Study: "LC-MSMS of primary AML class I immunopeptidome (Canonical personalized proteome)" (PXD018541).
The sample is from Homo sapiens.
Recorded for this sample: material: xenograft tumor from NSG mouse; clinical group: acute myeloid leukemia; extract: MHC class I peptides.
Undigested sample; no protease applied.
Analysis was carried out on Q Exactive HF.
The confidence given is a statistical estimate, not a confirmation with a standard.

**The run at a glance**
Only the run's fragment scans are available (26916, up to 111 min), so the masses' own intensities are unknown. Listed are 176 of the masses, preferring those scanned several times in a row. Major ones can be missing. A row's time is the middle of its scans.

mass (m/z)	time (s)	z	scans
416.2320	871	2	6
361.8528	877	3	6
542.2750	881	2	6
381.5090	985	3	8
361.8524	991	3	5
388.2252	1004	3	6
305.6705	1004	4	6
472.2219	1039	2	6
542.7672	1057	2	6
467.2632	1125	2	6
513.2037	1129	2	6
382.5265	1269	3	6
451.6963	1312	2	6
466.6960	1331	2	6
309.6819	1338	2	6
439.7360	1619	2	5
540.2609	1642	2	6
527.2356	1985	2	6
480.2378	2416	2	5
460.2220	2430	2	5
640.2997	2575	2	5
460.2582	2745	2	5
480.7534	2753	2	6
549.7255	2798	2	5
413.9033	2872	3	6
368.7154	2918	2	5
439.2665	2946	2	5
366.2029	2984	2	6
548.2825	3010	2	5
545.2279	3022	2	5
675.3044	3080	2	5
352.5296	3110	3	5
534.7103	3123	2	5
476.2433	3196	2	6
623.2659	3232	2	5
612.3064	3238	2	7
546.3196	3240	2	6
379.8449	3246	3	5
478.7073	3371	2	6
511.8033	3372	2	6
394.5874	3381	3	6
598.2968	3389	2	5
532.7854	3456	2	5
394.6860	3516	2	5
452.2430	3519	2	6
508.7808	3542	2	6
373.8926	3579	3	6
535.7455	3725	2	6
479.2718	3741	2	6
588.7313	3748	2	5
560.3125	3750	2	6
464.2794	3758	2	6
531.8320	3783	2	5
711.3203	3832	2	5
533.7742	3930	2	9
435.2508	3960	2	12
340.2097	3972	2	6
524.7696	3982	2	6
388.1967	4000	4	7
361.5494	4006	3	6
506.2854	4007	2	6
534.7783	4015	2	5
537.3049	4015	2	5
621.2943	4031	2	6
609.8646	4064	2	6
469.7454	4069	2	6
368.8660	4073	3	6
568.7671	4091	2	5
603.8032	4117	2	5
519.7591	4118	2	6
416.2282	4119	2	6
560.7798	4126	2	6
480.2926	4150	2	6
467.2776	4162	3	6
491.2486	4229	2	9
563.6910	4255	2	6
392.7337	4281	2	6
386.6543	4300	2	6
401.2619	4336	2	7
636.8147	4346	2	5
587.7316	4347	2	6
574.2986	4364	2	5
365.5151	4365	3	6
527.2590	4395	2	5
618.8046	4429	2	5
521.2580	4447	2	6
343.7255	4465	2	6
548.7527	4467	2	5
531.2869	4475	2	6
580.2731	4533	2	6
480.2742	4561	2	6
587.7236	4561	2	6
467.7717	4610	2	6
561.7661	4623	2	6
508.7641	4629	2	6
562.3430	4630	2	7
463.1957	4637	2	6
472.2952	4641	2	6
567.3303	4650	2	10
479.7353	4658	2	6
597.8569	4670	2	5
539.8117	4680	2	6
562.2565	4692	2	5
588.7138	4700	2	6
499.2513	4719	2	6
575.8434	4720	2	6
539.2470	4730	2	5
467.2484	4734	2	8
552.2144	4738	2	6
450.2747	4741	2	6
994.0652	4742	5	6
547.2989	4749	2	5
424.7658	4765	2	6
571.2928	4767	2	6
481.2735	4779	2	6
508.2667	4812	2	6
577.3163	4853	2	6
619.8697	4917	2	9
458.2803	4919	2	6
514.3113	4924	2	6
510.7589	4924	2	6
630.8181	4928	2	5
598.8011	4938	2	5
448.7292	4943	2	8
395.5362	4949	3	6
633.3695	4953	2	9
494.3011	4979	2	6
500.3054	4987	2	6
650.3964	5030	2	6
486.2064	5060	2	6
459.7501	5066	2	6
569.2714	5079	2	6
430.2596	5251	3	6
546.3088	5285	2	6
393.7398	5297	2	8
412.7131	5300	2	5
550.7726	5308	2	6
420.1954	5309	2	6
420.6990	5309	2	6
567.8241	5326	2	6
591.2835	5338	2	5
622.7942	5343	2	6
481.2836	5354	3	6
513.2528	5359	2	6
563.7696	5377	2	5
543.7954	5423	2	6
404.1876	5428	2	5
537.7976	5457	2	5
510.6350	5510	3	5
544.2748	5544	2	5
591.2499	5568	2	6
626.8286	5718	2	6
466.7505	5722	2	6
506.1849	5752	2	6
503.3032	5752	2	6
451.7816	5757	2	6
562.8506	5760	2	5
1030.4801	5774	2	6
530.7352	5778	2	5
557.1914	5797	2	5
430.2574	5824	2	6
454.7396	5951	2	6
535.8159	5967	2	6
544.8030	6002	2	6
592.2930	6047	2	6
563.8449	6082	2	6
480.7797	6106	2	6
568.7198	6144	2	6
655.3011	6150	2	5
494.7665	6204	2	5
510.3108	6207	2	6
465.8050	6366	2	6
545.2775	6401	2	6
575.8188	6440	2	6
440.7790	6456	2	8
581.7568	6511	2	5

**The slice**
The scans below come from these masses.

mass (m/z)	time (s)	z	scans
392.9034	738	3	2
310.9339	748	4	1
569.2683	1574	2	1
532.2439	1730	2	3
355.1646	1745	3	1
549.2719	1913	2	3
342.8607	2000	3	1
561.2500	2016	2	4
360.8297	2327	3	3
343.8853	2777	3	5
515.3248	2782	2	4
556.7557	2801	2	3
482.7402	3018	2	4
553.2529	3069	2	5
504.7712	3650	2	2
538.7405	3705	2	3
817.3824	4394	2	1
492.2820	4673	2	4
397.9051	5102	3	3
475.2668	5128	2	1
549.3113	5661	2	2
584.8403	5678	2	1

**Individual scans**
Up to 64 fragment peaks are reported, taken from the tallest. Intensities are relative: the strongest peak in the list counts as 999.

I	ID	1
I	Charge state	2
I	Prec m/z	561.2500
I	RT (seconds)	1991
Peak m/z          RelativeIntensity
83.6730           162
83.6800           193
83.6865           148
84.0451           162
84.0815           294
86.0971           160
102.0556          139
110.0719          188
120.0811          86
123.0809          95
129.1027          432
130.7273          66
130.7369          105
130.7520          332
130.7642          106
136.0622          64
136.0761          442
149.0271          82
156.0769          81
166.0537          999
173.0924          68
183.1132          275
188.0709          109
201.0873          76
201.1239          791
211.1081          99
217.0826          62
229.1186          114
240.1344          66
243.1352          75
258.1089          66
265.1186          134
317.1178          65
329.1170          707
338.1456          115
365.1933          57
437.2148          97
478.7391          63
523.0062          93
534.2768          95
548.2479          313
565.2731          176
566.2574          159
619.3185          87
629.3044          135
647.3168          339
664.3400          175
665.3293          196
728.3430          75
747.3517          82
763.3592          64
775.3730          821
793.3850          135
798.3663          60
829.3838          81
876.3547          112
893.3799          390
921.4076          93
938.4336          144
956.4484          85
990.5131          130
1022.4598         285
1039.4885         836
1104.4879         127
Sequences that fit:
  EVAEHVQYM[Oxidation], very high, 99%
Peak labels:
- 84.05: immonium E-H2O
- 102.06: a(1)
- 110.07: immonium H
- 136.08: immonium Y
- 166.05: y(1)
- 173.09: int AE-CO
- 201.09: int AE
- 201.12: a(2)
- 211.11: b(2)-H2O
- 229.12: b(2)
- 265.12: y(2)-CH4SO
- 329.12: y(2)
- 338.15: int AEH
- 365.19: int HVQ
- 437.21: int VAEH
- 548.25: b(5)-H2O
- 566.26: b(5)
- 629.30: y(5)-CH4SO
- 647.32: b(6)-H2O
- 665.33: b(6)
- 775.37: b(7)-H2O
- 793.39: b(7)
- 829.38: y(7)-CH4SO
- 876.35: y(7)-NH3
- 893.38: y(7)
- 938.43: b(8)-H2O
- 956.45: b(8)

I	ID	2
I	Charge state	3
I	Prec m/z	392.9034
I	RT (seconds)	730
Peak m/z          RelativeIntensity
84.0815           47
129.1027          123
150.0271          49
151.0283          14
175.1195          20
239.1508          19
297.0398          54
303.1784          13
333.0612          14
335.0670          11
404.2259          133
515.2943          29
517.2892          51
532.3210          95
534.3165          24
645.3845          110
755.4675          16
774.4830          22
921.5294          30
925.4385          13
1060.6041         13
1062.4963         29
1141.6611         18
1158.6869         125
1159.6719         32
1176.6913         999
Sequences that fit:
  VRFGGKKTQR, very high, 99%
Peak labels:
- 84.08: immonium K-NH3
- 175.12: y(1)
- 239.15: b(2)-NH3
- 303.18: y(2)
- 404.23: y(3)
- 515.29: y(4)-NH3
- 517.29: b(5)
- 532.32: y(4)
- 645.38: b(6)
- 755.47: b(7)-H2O
- 921.53: y(8)
- 1060.60: y(9)-NH3
- 1176.69: parent

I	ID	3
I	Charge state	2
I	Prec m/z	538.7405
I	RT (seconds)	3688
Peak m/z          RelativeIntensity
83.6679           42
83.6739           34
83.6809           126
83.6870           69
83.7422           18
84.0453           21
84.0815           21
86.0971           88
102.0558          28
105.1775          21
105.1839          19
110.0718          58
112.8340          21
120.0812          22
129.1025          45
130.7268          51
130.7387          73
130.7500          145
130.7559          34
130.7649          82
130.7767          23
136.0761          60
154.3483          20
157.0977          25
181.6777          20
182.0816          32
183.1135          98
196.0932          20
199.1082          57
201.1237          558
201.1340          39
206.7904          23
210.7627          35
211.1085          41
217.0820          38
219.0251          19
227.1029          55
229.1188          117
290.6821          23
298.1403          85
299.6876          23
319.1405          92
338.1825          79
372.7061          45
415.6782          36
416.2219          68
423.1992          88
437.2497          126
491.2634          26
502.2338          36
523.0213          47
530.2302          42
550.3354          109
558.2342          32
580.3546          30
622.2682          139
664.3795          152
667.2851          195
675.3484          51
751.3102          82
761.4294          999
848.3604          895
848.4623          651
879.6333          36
Sequences that fit:
  DIPETCVHY, very high, 99%
Peak labels:
- 84.05: immonium E-H2O
- 86.10: immonium L/I
- 102.06: immonium E
- 110.07: immonium H
- 136.08: immonium Y
- 182.08: y(1)
- 201.12: a(2)
- 211.11: b(2)-H2O
- 229.12: b(2)
- 319.14: y(2)
- 415.68: y(7)-H2O(2+)
- 530.23: parent-NH3(2+)
- 622.27: y(5)
- 667.29: int PETCVH
- 751.31: y(6)
- 848.36: y(7)

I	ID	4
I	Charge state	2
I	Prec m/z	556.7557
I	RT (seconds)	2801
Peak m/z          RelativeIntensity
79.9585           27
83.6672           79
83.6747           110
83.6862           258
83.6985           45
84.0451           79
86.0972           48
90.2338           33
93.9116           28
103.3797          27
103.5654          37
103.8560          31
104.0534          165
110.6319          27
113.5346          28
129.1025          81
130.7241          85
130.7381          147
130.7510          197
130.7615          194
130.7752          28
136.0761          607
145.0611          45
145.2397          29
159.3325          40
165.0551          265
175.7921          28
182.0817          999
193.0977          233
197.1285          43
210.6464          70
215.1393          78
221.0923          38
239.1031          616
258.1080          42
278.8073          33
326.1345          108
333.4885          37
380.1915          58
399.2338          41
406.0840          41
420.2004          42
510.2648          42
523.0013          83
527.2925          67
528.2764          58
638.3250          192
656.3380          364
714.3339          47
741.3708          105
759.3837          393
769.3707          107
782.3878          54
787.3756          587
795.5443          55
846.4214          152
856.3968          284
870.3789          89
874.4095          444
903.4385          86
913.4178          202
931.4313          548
Sequences that fit:
  ELREQMSGY, very high, 99%
Peak labels:
- 84.05: immonium E-H2O
- 86.10: immonium L/I
- 104.05: immonium M
- 136.08: immonium Y
- 145.06: int SG
- 182.08: y(1)
- 215.14: a(2)
- 221.09: y(2)-H2O
- 239.10: y(2)
- 258.11: int EQ
- 326.13: y(3)
- 399.23: b(3)
- 510.26: b(4)-H2O
- 527.29: int LREQ
- 528.28: b(4)
- 638.33: b(5)-H2O
- 656.34: b(5)
- 759.38: a(6)
- 769.37: b(6)-H2O
- 787.38: b(6)
- 856.40: b(7)-H2O
- 870.38: y(7)
- 874.41: b(7)
- 903.44: a(8)
- 913.42: b(8)-H2O
- 931.43: b(8)

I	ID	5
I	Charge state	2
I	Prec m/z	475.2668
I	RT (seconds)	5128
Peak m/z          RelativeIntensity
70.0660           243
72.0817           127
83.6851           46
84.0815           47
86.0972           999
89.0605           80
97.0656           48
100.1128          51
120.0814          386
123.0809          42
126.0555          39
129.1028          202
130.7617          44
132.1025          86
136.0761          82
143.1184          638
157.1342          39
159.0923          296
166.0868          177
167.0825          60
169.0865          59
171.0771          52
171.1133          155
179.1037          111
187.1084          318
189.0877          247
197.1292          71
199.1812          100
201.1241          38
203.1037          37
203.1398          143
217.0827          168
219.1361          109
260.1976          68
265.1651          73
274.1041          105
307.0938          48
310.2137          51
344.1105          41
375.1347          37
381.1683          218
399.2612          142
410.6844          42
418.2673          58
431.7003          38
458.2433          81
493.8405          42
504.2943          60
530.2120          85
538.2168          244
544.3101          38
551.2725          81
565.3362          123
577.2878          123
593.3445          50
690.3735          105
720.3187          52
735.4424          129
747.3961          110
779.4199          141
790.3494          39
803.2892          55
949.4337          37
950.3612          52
Sequences that fit:
  GLWGHPVLA, very high, 98%
Peak labels:
- 70.07: immonium P
- 72.08: immonium V
- 86.10: immonium L/I
- 143.12: a(2)
- 159.09: immonium W
- 171.11: b(2)
- 203.14: y(2)
- 310.21: int PVL
- 381.17: int WGH
- 399.26: y(4)
- 551.27: b(5)
- 593.34: y(6)
- 747.40: b(7)
- 779.42: y(7)
Likely co-fragmented peptide: SEGLFSAKL (2+, m/z 476.26): y(1) 132.10, b(2) 217.08, y(2) 260.20, b(3) 274.10, y(4) 418.27, y(5) 565.34, y(7) 735.44

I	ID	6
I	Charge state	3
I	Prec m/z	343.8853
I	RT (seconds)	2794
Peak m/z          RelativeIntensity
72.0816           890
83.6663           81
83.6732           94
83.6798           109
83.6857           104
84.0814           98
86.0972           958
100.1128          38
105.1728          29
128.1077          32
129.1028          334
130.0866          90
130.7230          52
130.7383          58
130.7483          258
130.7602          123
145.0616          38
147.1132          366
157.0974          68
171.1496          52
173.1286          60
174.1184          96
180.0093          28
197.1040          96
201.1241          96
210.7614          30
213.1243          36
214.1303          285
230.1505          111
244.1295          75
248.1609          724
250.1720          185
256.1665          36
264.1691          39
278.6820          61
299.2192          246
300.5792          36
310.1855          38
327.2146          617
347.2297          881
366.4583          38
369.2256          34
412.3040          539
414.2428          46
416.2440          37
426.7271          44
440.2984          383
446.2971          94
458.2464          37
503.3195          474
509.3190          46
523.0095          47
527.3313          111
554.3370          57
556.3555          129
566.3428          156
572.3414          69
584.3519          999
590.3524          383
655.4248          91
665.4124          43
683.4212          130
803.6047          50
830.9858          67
Sequences that fit:
  GRILSGVVTK, very high, 99%
Peak labels:
- 72.08: immonium V
- 84.08: immonium K-NH3
- 86.10: immonium L/I
- 129.10: y(1)-H2O
- 130.09: y(1)-NH3
- 145.06: int SG
- 147.11: y(1)
- 157.10: int GV
- 173.13: int LS-CO
- 174.12: y(3)(2+)
- 197.10: b(2)-NH3
- 201.12: int LS
- 214.13: b(2)
- 230.15: y(2)-H2O
- 244.13: int SGV
- 248.16: y(2)
- 256.17: int GVV
- 264.17: b(5)(2+)
- 299.22: a(3)
- 310.19: b(3)-NH3
- 327.21: b(3)
- 347.23: y(3)
- 412.30: a(4)
- 440.30: b(4)
- 446.30: y(4)
- 503.32: y(5)
- 509.32: b(5)-H2O
- 527.33: b(5)
- 556.36: a(6)
- 566.34: b(6)-H2O
- 572.34: y(6)-H2O
- 584.35: b(6)
- 590.35: y(6)
- 655.42: a(7)
- 665.41: b(7)-H2O
- 683.42: b(7)

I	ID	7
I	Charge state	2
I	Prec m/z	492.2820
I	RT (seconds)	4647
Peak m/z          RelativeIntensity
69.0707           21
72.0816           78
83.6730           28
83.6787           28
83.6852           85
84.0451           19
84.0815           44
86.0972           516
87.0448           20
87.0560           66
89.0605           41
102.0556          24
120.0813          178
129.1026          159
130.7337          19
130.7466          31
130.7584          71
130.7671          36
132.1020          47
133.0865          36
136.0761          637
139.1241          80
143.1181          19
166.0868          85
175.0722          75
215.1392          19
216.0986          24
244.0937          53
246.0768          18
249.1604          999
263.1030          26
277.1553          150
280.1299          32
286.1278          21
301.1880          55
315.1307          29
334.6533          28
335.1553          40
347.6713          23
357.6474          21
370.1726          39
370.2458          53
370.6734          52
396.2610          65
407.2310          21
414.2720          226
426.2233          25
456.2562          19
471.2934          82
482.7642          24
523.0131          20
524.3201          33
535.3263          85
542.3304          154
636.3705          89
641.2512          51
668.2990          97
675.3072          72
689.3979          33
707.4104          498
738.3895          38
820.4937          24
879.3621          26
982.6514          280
Sequences that fit:
  YIATKIGAF, very high, 99%
Peak labels:
- 84.08: immonium K-NH3
- 86.10: immonium L/I
- 120.08: immonium F
- 136.08: immonium Y
- 166.09: y(1)
- 249.16: a(2)
- 277.16: b(2)
- 301.19: int ATK
- 370.25: int KIGA
- 407.23: y(4)
- 414.27: int IATK
- 535.33: y(5)
- 636.37: y(6)
- 689.40: y(7)-H2O
- 707.41: y(7)
- 820.49: y(8)

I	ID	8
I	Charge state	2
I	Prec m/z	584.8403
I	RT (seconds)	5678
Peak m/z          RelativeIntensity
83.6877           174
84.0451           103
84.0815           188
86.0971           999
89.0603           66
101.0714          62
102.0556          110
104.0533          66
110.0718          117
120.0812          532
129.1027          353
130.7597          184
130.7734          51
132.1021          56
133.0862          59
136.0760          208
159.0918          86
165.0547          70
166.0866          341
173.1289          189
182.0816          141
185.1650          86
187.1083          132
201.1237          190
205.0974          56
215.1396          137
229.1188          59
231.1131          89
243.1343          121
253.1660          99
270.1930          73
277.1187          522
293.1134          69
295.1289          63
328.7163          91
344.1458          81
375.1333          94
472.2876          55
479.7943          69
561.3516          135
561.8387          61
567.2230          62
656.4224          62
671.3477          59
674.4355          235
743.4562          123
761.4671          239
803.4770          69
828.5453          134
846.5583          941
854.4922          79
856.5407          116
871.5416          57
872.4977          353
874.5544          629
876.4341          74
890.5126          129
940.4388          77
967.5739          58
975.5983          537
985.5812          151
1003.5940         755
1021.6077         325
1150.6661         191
Sequences that fit:
  LRYKLSLEF, very high, 99%
Peak labels:
- 84.05: immonium E-H2O
- 84.08: immonium K-NH3
- 86.10: immonium L/I
- 102.06: immonium E
- 120.08: immonium F
- 136.08: immonium Y
- 166.09: y(1)
- 173.13: int LS-CO
- 201.12: int LS
- 215.14: int LE-CO
- 243.13: int LE
- 253.17: b(2)-NH3
- 270.19: b(2)
- 277.12: y(2)-H2O
- 295.13: y(2)
- 328.72: b(5)-H2O(2+)
- 561.35: b(4)
- 656.42: b(5)-H2O
- 674.44: b(5)
- 743.46: b(6)-H2O
- 761.47: b(6)
- 846.56: a(7)
- 856.54: b(7)-H2O
- 874.55: b(7)
- 975.60: a(8)
- 985.58: b(8)-H2O
- 1003.59: b(8)

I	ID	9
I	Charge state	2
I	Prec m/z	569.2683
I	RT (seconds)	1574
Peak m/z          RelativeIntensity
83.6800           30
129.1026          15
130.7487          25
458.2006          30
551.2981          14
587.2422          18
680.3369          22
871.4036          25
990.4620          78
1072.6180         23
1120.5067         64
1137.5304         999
Sequences that fit:
  REGDEQRTF, high, 90%
Peak labels:
- 458.20: b(4)
- 551.30: y(4)
- 587.24: b(5)
- 680.34: y(5)
- 871.40: b(7)
- 1137.53: parent

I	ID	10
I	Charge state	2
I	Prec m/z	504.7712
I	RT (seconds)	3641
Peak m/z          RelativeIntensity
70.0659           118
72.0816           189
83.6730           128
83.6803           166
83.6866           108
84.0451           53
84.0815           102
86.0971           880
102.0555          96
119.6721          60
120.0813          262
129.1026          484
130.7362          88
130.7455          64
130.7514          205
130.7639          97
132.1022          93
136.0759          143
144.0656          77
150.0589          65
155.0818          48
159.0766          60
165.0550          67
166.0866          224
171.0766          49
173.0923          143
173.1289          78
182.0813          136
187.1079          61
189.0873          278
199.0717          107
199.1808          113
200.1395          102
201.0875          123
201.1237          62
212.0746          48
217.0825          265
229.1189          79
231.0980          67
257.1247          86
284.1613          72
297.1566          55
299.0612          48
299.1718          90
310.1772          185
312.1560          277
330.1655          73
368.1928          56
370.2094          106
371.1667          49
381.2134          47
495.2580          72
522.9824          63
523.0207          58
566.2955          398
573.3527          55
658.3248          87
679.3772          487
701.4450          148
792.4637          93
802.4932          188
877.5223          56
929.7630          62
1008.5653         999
Sequences that fit:
  DTILANAKY, very high, 99%
Peak labels:
- 84.08: immonium K-NH3
- 86.10: immonium L/I
- 136.08: immonium Y
- 182.08: y(1)
- 189.09: a(2)
- 199.07: b(2)-H2O
- 217.08: b(2)
- 257.12: int ANA
- 299.17: int LAN
- 310.18: y(2)
- 312.16: b(3)-H2O
- 330.17: b(3)
- 370.21: int LANA
- 381.21: y(3)
- 495.26: y(4)
- 566.30: y(5)
- 679.38: y(6)
- 792.46: y(7)

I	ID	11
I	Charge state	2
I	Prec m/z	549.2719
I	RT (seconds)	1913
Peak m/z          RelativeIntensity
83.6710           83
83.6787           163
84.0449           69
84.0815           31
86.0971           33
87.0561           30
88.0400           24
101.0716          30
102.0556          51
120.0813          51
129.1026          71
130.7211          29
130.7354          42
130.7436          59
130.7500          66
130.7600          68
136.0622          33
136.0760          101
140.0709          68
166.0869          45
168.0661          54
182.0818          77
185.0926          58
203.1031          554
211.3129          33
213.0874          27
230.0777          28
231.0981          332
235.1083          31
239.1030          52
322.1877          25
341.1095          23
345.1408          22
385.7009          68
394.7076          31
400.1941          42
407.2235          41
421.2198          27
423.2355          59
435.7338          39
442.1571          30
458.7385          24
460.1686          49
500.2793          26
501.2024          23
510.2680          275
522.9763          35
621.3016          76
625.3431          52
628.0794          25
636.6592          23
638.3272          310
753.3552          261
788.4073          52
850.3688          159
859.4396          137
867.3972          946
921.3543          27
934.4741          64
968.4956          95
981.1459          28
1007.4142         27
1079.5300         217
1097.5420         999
Sequences that fit:
  ENRPKYAGY, high, 90%
Peak labels:
- 84.04: immonium E-H2O
- 84.08: immonium K-NH3
- 87.06: immonium N
- 102.06: a(1)
- 136.08: immonium Y
- 182.08: y(1)
- 239.10: y(2)
- 385.70: b(6)-H2O(2+)
- 394.71: b(6)(2+)
- 400.19: b(3)
- 421.22: b(7)-H2O(2+)
- 458.74: b(8)(2+)
- 625.34: b(5)
- 788.41: b(6)
- 859.44: b(7)
- 968.50: y(8)
- 1097.54: parent
Likely co-fragmented peptide: TENDQSTRF (2+, m/z 549.25): y(1) 166.09, b(2) 231.10, y(2) 322.19, b(3) 345.14, y(3) 423.24, b(4) 460.17, y(4) 510.27, y(5) 638.33, y(6) 753.36, y(7) 867.40

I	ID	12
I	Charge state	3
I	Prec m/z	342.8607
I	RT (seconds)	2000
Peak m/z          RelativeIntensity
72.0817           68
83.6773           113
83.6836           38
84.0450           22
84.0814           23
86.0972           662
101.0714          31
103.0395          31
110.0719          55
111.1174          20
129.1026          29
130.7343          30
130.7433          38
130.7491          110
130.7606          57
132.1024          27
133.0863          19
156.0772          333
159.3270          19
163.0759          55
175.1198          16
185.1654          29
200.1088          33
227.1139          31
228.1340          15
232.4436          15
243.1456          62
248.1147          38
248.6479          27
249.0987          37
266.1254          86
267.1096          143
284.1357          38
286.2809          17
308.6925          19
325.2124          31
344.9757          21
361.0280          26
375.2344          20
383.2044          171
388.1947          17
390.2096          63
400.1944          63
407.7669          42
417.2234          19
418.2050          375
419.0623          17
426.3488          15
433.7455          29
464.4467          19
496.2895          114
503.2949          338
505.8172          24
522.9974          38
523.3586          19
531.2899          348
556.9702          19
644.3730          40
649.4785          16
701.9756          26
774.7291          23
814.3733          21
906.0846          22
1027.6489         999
Sequences that fit:
  SRSSILVQH, very high, 99%
Peak labels:
- 72.08: immonium V
- 84.05: immonium Q-NH3
- 86.10: immonium L/I
- 101.07: immonium Q
- 110.07: immonium H
- 156.08: y(1)
- 227.11: b(2)-NH3
- 228.13: int VQ
- 248.65: y(4)(2+)
- 266.13: y(2)-H2O
- 267.11: y(2)-NH3
- 284.14: y(2)
- 383.20: y(3)
- 390.21: a(4)
- 400.19: b(4)-H2O
- 418.21: b(4)
- 496.29: y(4)
- 503.29: a(5)
- 531.29: b(5)
- 644.37: b(6)

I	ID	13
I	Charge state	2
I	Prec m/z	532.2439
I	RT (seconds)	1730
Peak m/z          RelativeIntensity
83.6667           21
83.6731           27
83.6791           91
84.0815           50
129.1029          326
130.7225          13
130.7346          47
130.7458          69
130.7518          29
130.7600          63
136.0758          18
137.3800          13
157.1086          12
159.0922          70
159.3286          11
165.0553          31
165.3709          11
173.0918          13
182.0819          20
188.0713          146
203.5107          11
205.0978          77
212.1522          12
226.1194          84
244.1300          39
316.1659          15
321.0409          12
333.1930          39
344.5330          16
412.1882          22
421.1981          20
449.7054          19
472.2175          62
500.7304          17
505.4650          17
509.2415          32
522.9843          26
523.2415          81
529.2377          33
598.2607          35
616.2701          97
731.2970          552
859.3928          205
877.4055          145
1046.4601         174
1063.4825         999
Sequences that fit:
  REGEGSDKW, very high, 99%
Peak labels:
- 84.08: immonium K-NH3
- 159.09: immonium W
- 205.10: y(1)
- 316.17: y(2)-NH3
- 333.19: y(2)
- 421.20: b(8)-H2O(2+)
- 472.22: b(4)
- 523.24: parent-H2O(2+)
- 529.24: b(5)
- 598.26: b(6)-H2O
- 616.27: b(6)
- 731.30: b(7)
- 859.39: b(8)
- 1063.48: parent

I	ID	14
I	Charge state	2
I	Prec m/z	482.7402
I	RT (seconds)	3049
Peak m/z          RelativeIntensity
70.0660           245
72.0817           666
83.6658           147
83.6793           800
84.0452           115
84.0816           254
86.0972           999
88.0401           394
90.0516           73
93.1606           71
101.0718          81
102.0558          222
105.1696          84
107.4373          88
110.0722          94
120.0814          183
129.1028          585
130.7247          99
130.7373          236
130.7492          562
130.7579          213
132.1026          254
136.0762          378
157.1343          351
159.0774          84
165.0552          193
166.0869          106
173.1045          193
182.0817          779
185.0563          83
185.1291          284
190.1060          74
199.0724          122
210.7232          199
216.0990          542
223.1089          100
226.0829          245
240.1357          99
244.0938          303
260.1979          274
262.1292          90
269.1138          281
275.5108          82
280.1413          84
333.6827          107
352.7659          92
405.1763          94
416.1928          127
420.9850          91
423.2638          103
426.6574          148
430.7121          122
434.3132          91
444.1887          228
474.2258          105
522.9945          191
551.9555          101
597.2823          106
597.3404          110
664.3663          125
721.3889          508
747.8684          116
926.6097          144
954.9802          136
Sequences that fit:
  NEGGPSYKL, very high, 98%
Peak labels:
- 70.07: immonium P
- 84.05: immonium E-H2O
- 84.08: immonium K-NH3
- 86.10: immonium L/I
- 102.06: immonium E
- 132.10: y(1)
- 136.08: immonium Y
- 216.10: a(2)
- 226.08: b(2)-H2O
- 244.09: b(2)
- 260.20: y(2)
- 405.18: int GPSY
- 423.26: y(3)
- 474.23: parent-NH3(2+)
- 664.37: y(6)
- 721.39: y(7)

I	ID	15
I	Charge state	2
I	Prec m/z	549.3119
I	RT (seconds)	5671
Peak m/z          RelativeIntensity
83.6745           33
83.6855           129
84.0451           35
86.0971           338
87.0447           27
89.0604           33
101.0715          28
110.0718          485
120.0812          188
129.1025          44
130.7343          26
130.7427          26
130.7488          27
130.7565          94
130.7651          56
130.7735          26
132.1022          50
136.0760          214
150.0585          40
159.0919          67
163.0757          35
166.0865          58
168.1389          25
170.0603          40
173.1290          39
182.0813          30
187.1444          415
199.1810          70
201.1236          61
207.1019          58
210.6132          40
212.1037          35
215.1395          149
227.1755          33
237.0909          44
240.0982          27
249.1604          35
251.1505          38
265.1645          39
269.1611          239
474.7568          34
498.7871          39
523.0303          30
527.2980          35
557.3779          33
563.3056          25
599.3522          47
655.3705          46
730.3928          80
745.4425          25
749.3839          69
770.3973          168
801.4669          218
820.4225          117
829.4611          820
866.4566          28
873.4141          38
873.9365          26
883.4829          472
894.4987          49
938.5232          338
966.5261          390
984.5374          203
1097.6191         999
Sequences that fit:
  TLLDRMVHL, very high, 99%
Peak labels:
- 86.10: immonium L/I
- 110.07: immonium H
- 132.10: y(1)
- 187.14: a(2)
- 199.18: int LL-CO
- 215.14: b(2)
- 227.18: int LL
- 251.15: y(2)-H2O
- 269.16: y(2)
- 474.76: b(8)-H2O(2+)
- 498.79: y(8)(2+)
- 599.35: b(5)
- 655.37: y(5)
- 730.39: b(6)
- 770.40: y(6)
- 801.47: a(7)
- 829.46: b(7)
- 866.46: y(7)-NH3
- 883.48: y(7)
- 938.52: a(8)
- 966.53: b(8)
- 1097.62: parent

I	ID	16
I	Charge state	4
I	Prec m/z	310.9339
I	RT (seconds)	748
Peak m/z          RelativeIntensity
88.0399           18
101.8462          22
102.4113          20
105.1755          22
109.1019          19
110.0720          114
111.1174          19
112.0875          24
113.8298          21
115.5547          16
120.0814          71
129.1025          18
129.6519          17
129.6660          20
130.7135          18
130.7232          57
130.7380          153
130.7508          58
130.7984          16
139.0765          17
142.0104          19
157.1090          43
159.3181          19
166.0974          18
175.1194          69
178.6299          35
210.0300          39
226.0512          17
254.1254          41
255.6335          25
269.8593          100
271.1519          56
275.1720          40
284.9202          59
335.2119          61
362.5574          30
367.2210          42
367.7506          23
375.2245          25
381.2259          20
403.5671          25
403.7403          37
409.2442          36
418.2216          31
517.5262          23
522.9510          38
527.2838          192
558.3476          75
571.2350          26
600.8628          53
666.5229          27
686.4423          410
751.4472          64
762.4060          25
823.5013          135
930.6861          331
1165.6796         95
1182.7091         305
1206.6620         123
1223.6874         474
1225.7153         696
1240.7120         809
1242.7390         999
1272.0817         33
Sequences that fit:
  NRFHKIRNR, very high, 99%
Peak labels:
- 110.07: immonium H
- 112.09: immonium R-NH3
- 120.08: immonium F
- 157.11: y(1)-H2O
- 175.12: y(1)
- 254.13: b(2)-NH3
- 271.15: b(2)
- 275.17: y(6)(3+)
- 335.21: y(5)-NH3(2+)
- 403.74: y(6)-NH3(2+)
- 418.22: b(3)
- 558.35: y(4)
- 686.44: y(5)
- 823.50: y(6)
- 1240.71: parent

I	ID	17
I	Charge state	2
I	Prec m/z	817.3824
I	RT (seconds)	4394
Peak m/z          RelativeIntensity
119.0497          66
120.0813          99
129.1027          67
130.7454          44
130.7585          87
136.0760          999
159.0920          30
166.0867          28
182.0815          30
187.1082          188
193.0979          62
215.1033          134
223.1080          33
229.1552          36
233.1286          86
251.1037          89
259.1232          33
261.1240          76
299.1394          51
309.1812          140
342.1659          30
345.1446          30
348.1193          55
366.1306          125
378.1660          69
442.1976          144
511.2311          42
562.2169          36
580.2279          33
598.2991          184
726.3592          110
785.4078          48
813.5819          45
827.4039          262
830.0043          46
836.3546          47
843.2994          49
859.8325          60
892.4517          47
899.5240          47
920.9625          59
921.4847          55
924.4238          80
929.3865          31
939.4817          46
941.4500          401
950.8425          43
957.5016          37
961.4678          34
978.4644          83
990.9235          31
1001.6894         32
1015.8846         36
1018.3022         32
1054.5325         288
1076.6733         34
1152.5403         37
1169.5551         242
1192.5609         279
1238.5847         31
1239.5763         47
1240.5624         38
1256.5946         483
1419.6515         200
Sequences that fit:
  DVYSDLNTQRPYY, very high, 99%
Peak labels:
- 136.08: immonium Y
- 182.08: y(1)
- 187.11: a(2)
- 215.10: b(2)
- 223.11: int YS-CO
- 233.13: int PY-CO
- 251.10: int YS
- 261.12: int PY
- 345.14: y(2)
- 348.12: int YSD-H2O
- 366.13: int YSD
- 378.17: b(3)
- 442.20: y(3)
- 562.22: b(5)-H2O
- 580.23: b(5)
- 598.30: y(4)
- 726.36: y(5)
- 827.40: y(6)
- 924.42: y(7)-NH3
- 941.45: y(7)
- 1054.53: y(8)
- 1152.54: y(9)-NH3
- 1169.56: y(9)
- 1192.56: b(10)
- 1238.58: y(10)-H2O
- 1239.58: y(10)-NH3
- 1256.59: y(10)
- 1419.65: y(11)

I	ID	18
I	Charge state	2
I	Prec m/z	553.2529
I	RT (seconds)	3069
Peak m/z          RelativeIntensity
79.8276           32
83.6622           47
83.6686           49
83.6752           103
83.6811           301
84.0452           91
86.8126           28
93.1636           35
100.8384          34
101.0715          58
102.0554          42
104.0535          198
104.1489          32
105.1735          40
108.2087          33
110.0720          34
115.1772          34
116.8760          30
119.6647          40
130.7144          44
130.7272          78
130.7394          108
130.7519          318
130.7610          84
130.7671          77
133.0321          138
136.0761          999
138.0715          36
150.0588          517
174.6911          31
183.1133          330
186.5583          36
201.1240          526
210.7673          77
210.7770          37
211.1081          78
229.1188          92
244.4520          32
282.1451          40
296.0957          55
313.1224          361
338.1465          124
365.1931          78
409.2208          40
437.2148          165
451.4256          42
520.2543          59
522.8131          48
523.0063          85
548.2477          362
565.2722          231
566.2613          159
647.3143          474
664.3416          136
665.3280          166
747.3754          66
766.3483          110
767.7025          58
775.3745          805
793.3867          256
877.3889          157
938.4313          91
Relative to scan 1, this peptide measures about 15.99 Da lighter. Recurring here: scan 1's b(2), b(5), b(6) and b(7). Shifted by that mass: scan 1's y(1) to 150.06, y(2) to 313.12, y(7) to 877.39.
Sequences that fit:
  EVAEHVQYM, very high, 98%
Peak labels:
- 84.05: immonium E-H2O
- 101.07: immonium Q
- 102.06: a(1)
- 104.05: immonium M
- 110.07: immonium H
- 136.08: immonium Y
- 150.06: y(1)
- 201.12: a(2)
- 211.11: b(2)-H2O
- 229.12: b(2)
- 282.15: b(3)-H2O
- 313.12: y(2)
- 338.15: int AEH
- 365.19: int HVQ
- 437.21: int VAEH
- 548.25: b(5)-H2O
- 566.26: b(5)
- 647.31: b(6)-H2O
- 665.33: b(6)
- 775.37: b(7)-H2O
- 793.39: b(7)
- 877.39: y(7)
- 938.43: b(8)-H2O

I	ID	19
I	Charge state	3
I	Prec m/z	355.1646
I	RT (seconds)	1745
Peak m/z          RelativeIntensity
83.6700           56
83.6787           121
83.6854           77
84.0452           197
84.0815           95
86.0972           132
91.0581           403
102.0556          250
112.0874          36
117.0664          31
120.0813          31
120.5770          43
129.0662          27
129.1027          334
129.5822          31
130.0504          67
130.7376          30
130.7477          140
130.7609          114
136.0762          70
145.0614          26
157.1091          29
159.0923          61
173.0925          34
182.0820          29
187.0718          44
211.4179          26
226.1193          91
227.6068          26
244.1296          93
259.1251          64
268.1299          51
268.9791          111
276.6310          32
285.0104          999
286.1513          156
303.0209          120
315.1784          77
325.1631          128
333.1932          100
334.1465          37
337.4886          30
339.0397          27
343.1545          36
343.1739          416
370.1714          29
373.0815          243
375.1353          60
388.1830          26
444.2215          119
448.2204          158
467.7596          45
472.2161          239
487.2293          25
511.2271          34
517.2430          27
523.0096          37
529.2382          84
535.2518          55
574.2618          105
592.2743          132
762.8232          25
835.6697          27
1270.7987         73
The same neutral mass as scan 13, at another charge and at about the same time. Shared peaks include that scan's b(4), b(5) and y(2).
Sequences that fit:
  REGEGSDKW, very high, 99%
Peak labels:
- 84.05: immonium E-H2O
- 84.08: immonium K-NH3
- 102.06: immonium E
- 112.09: immonium R-NH3
- 159.09: immonium W
- 227.61: b(4)-H2O(2+)
- 259.13: y(4)-H2O(2+)
- 268.13: y(4)(2+)
- 286.15: b(2)
- 315.18: a(3)
- 325.16: b(3)-H2O
- 333.19: y(2)
- 343.17: b(3)
- 388.18: int GSDK
- 444.22: a(4)
- 448.22: y(3)
- 472.22: b(4)
- 511.23: b(5)-H2O
- 517.24: y(4)-H2O
- 529.24: b(5)
- 535.25: y(4)
- 574.26: y(5)-H2O
- 592.27: y(5)

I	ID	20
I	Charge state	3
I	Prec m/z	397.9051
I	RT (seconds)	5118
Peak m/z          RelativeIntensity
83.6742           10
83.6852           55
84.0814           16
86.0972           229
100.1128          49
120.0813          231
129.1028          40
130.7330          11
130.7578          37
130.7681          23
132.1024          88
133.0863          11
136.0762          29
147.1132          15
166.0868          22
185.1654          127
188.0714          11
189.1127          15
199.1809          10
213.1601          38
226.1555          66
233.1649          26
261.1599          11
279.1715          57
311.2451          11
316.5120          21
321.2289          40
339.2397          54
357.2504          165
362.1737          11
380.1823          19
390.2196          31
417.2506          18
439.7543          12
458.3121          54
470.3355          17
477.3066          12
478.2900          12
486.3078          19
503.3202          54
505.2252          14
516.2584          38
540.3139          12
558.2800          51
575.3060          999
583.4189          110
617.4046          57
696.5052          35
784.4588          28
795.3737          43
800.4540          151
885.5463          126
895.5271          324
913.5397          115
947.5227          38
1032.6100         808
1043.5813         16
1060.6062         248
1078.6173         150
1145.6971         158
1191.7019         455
Sequences that fit:
  RRFDPKLFL, very high, 99%
Peak labels:
- 84.08: immonium K-NH3
- 86.10: immonium L/I
- 120.08: immonium F
- 132.10: y(1)
- 226.16: int PK
- 261.16: y(2)-H2O
- 279.17: y(2)
- 339.24: int PKL
- 486.31: int PKLF
- 503.32: y(4)-NH3
- 516.26: int RFDP
- 558.28: b(4)-NH3
- 575.31: b(4)
- 617.40: y(5)
- 800.45: b(6)
- 885.55: a(7)
- 895.53: b(7)-H2O
- 913.54: b(7)
- 1032.61: a(8)
- 1043.58: b(8)-NH3
- 1060.61: b(8)
- 1191.70: parent

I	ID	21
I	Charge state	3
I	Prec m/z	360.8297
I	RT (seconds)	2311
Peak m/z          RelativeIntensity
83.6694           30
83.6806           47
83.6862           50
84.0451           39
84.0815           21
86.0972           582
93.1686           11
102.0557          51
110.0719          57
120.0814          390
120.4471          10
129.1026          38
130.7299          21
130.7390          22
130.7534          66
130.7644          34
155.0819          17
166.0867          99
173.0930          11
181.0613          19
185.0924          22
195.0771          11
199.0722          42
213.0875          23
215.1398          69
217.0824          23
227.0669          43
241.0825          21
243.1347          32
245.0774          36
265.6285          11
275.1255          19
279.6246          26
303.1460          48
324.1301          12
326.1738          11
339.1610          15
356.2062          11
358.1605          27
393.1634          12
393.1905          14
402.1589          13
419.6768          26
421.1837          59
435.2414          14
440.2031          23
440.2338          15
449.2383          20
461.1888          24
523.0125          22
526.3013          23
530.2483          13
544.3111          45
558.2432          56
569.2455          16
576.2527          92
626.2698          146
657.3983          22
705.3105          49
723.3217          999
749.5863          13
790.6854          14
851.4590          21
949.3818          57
Sequences that fit:
  IEDPGEHHF, very high, 99%
Peak labels:
- 84.05: immonium E-H2O
- 86.10: immonium L/I
- 102.06: immonium E
- 110.07: immonium H
- 120.08: immonium F
- 155.08: int PG
- 166.09: y(1)
- 185.09: int DP-CO
- 213.09: int DP
- 215.14: a(2)
- 217.08: int ED-CO
- 227.07: int ED-H2O
- 243.13: b(2)
- 245.08: int ED
- 275.13: int HH
- 303.15: y(2)
- 324.13: int GEH
- 358.16: b(3)
- 419.68: y(7)(2+)
- 421.18: int PGEH
- 440.20: y(3)
- 461.19: int GEHH
- 558.24: int PGEHH
- 569.25: y(4)
- 626.27: y(5)
- 705.31: y(6)-H2O
- 723.32: y(6)
- 949.38: y(8)-H2O

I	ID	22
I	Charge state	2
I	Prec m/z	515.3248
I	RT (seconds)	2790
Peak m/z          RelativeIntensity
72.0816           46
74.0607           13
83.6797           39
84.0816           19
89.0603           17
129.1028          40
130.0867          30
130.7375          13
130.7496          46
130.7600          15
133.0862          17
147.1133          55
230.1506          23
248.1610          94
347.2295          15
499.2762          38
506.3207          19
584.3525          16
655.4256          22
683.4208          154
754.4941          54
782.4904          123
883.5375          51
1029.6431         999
Same neutral mass as scan 6, in a different charge state and at about the same time. Recurring here: that scan's b(6), b(7), y(1), y(2) and y(3).
Sequences that fit:
  GRILSGVVTK, high, 90%
Peak labels:
- 72.08: immonium V
- 74.06: immonium T
- 84.08: immonium K-NH3
- 129.10: y(1)-H2O
- 130.09: y(1)-NH3
- 147.11: y(1)
- 230.15: y(2)-H2O
- 248.16: y(2)
- 347.23: y(3)
- 506.32: parent-H2O(2+)
- 584.35: b(6)
- 655.43: a(7)
- 683.42: b(7)
- 754.49: a(8)
- 782.49: b(8)
- 883.54: b(9)
- 1029.64: parent

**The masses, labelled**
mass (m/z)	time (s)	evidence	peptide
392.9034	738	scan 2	VRFGGKKTQR
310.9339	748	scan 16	NRFHKIRNR
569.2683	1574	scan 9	REGDEQRTF
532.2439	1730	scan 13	REGEGSDKW
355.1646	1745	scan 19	REGEGSDKW
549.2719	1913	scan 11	ENRPKYAGY
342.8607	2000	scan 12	SRSSILVQH
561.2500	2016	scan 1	EVAEHVQYM[Oxidation]
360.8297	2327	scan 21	IEDPGEHHF
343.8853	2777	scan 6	GRILSGVVTK
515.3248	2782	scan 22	GRILSGVVTK
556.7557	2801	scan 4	ELREQMSGY
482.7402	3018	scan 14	NEGGPSYKL
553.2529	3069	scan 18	EVAEHVQYM
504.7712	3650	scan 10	DTILANAKY
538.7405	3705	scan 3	DIPETCVHY
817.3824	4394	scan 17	DVYSDLNTQRPYY
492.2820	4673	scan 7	YIATKIGAF
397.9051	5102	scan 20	RRFDPKLFL
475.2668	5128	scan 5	GLWGHPVLA
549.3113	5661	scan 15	TLLDRMVHL
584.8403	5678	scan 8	LRYKLSLEF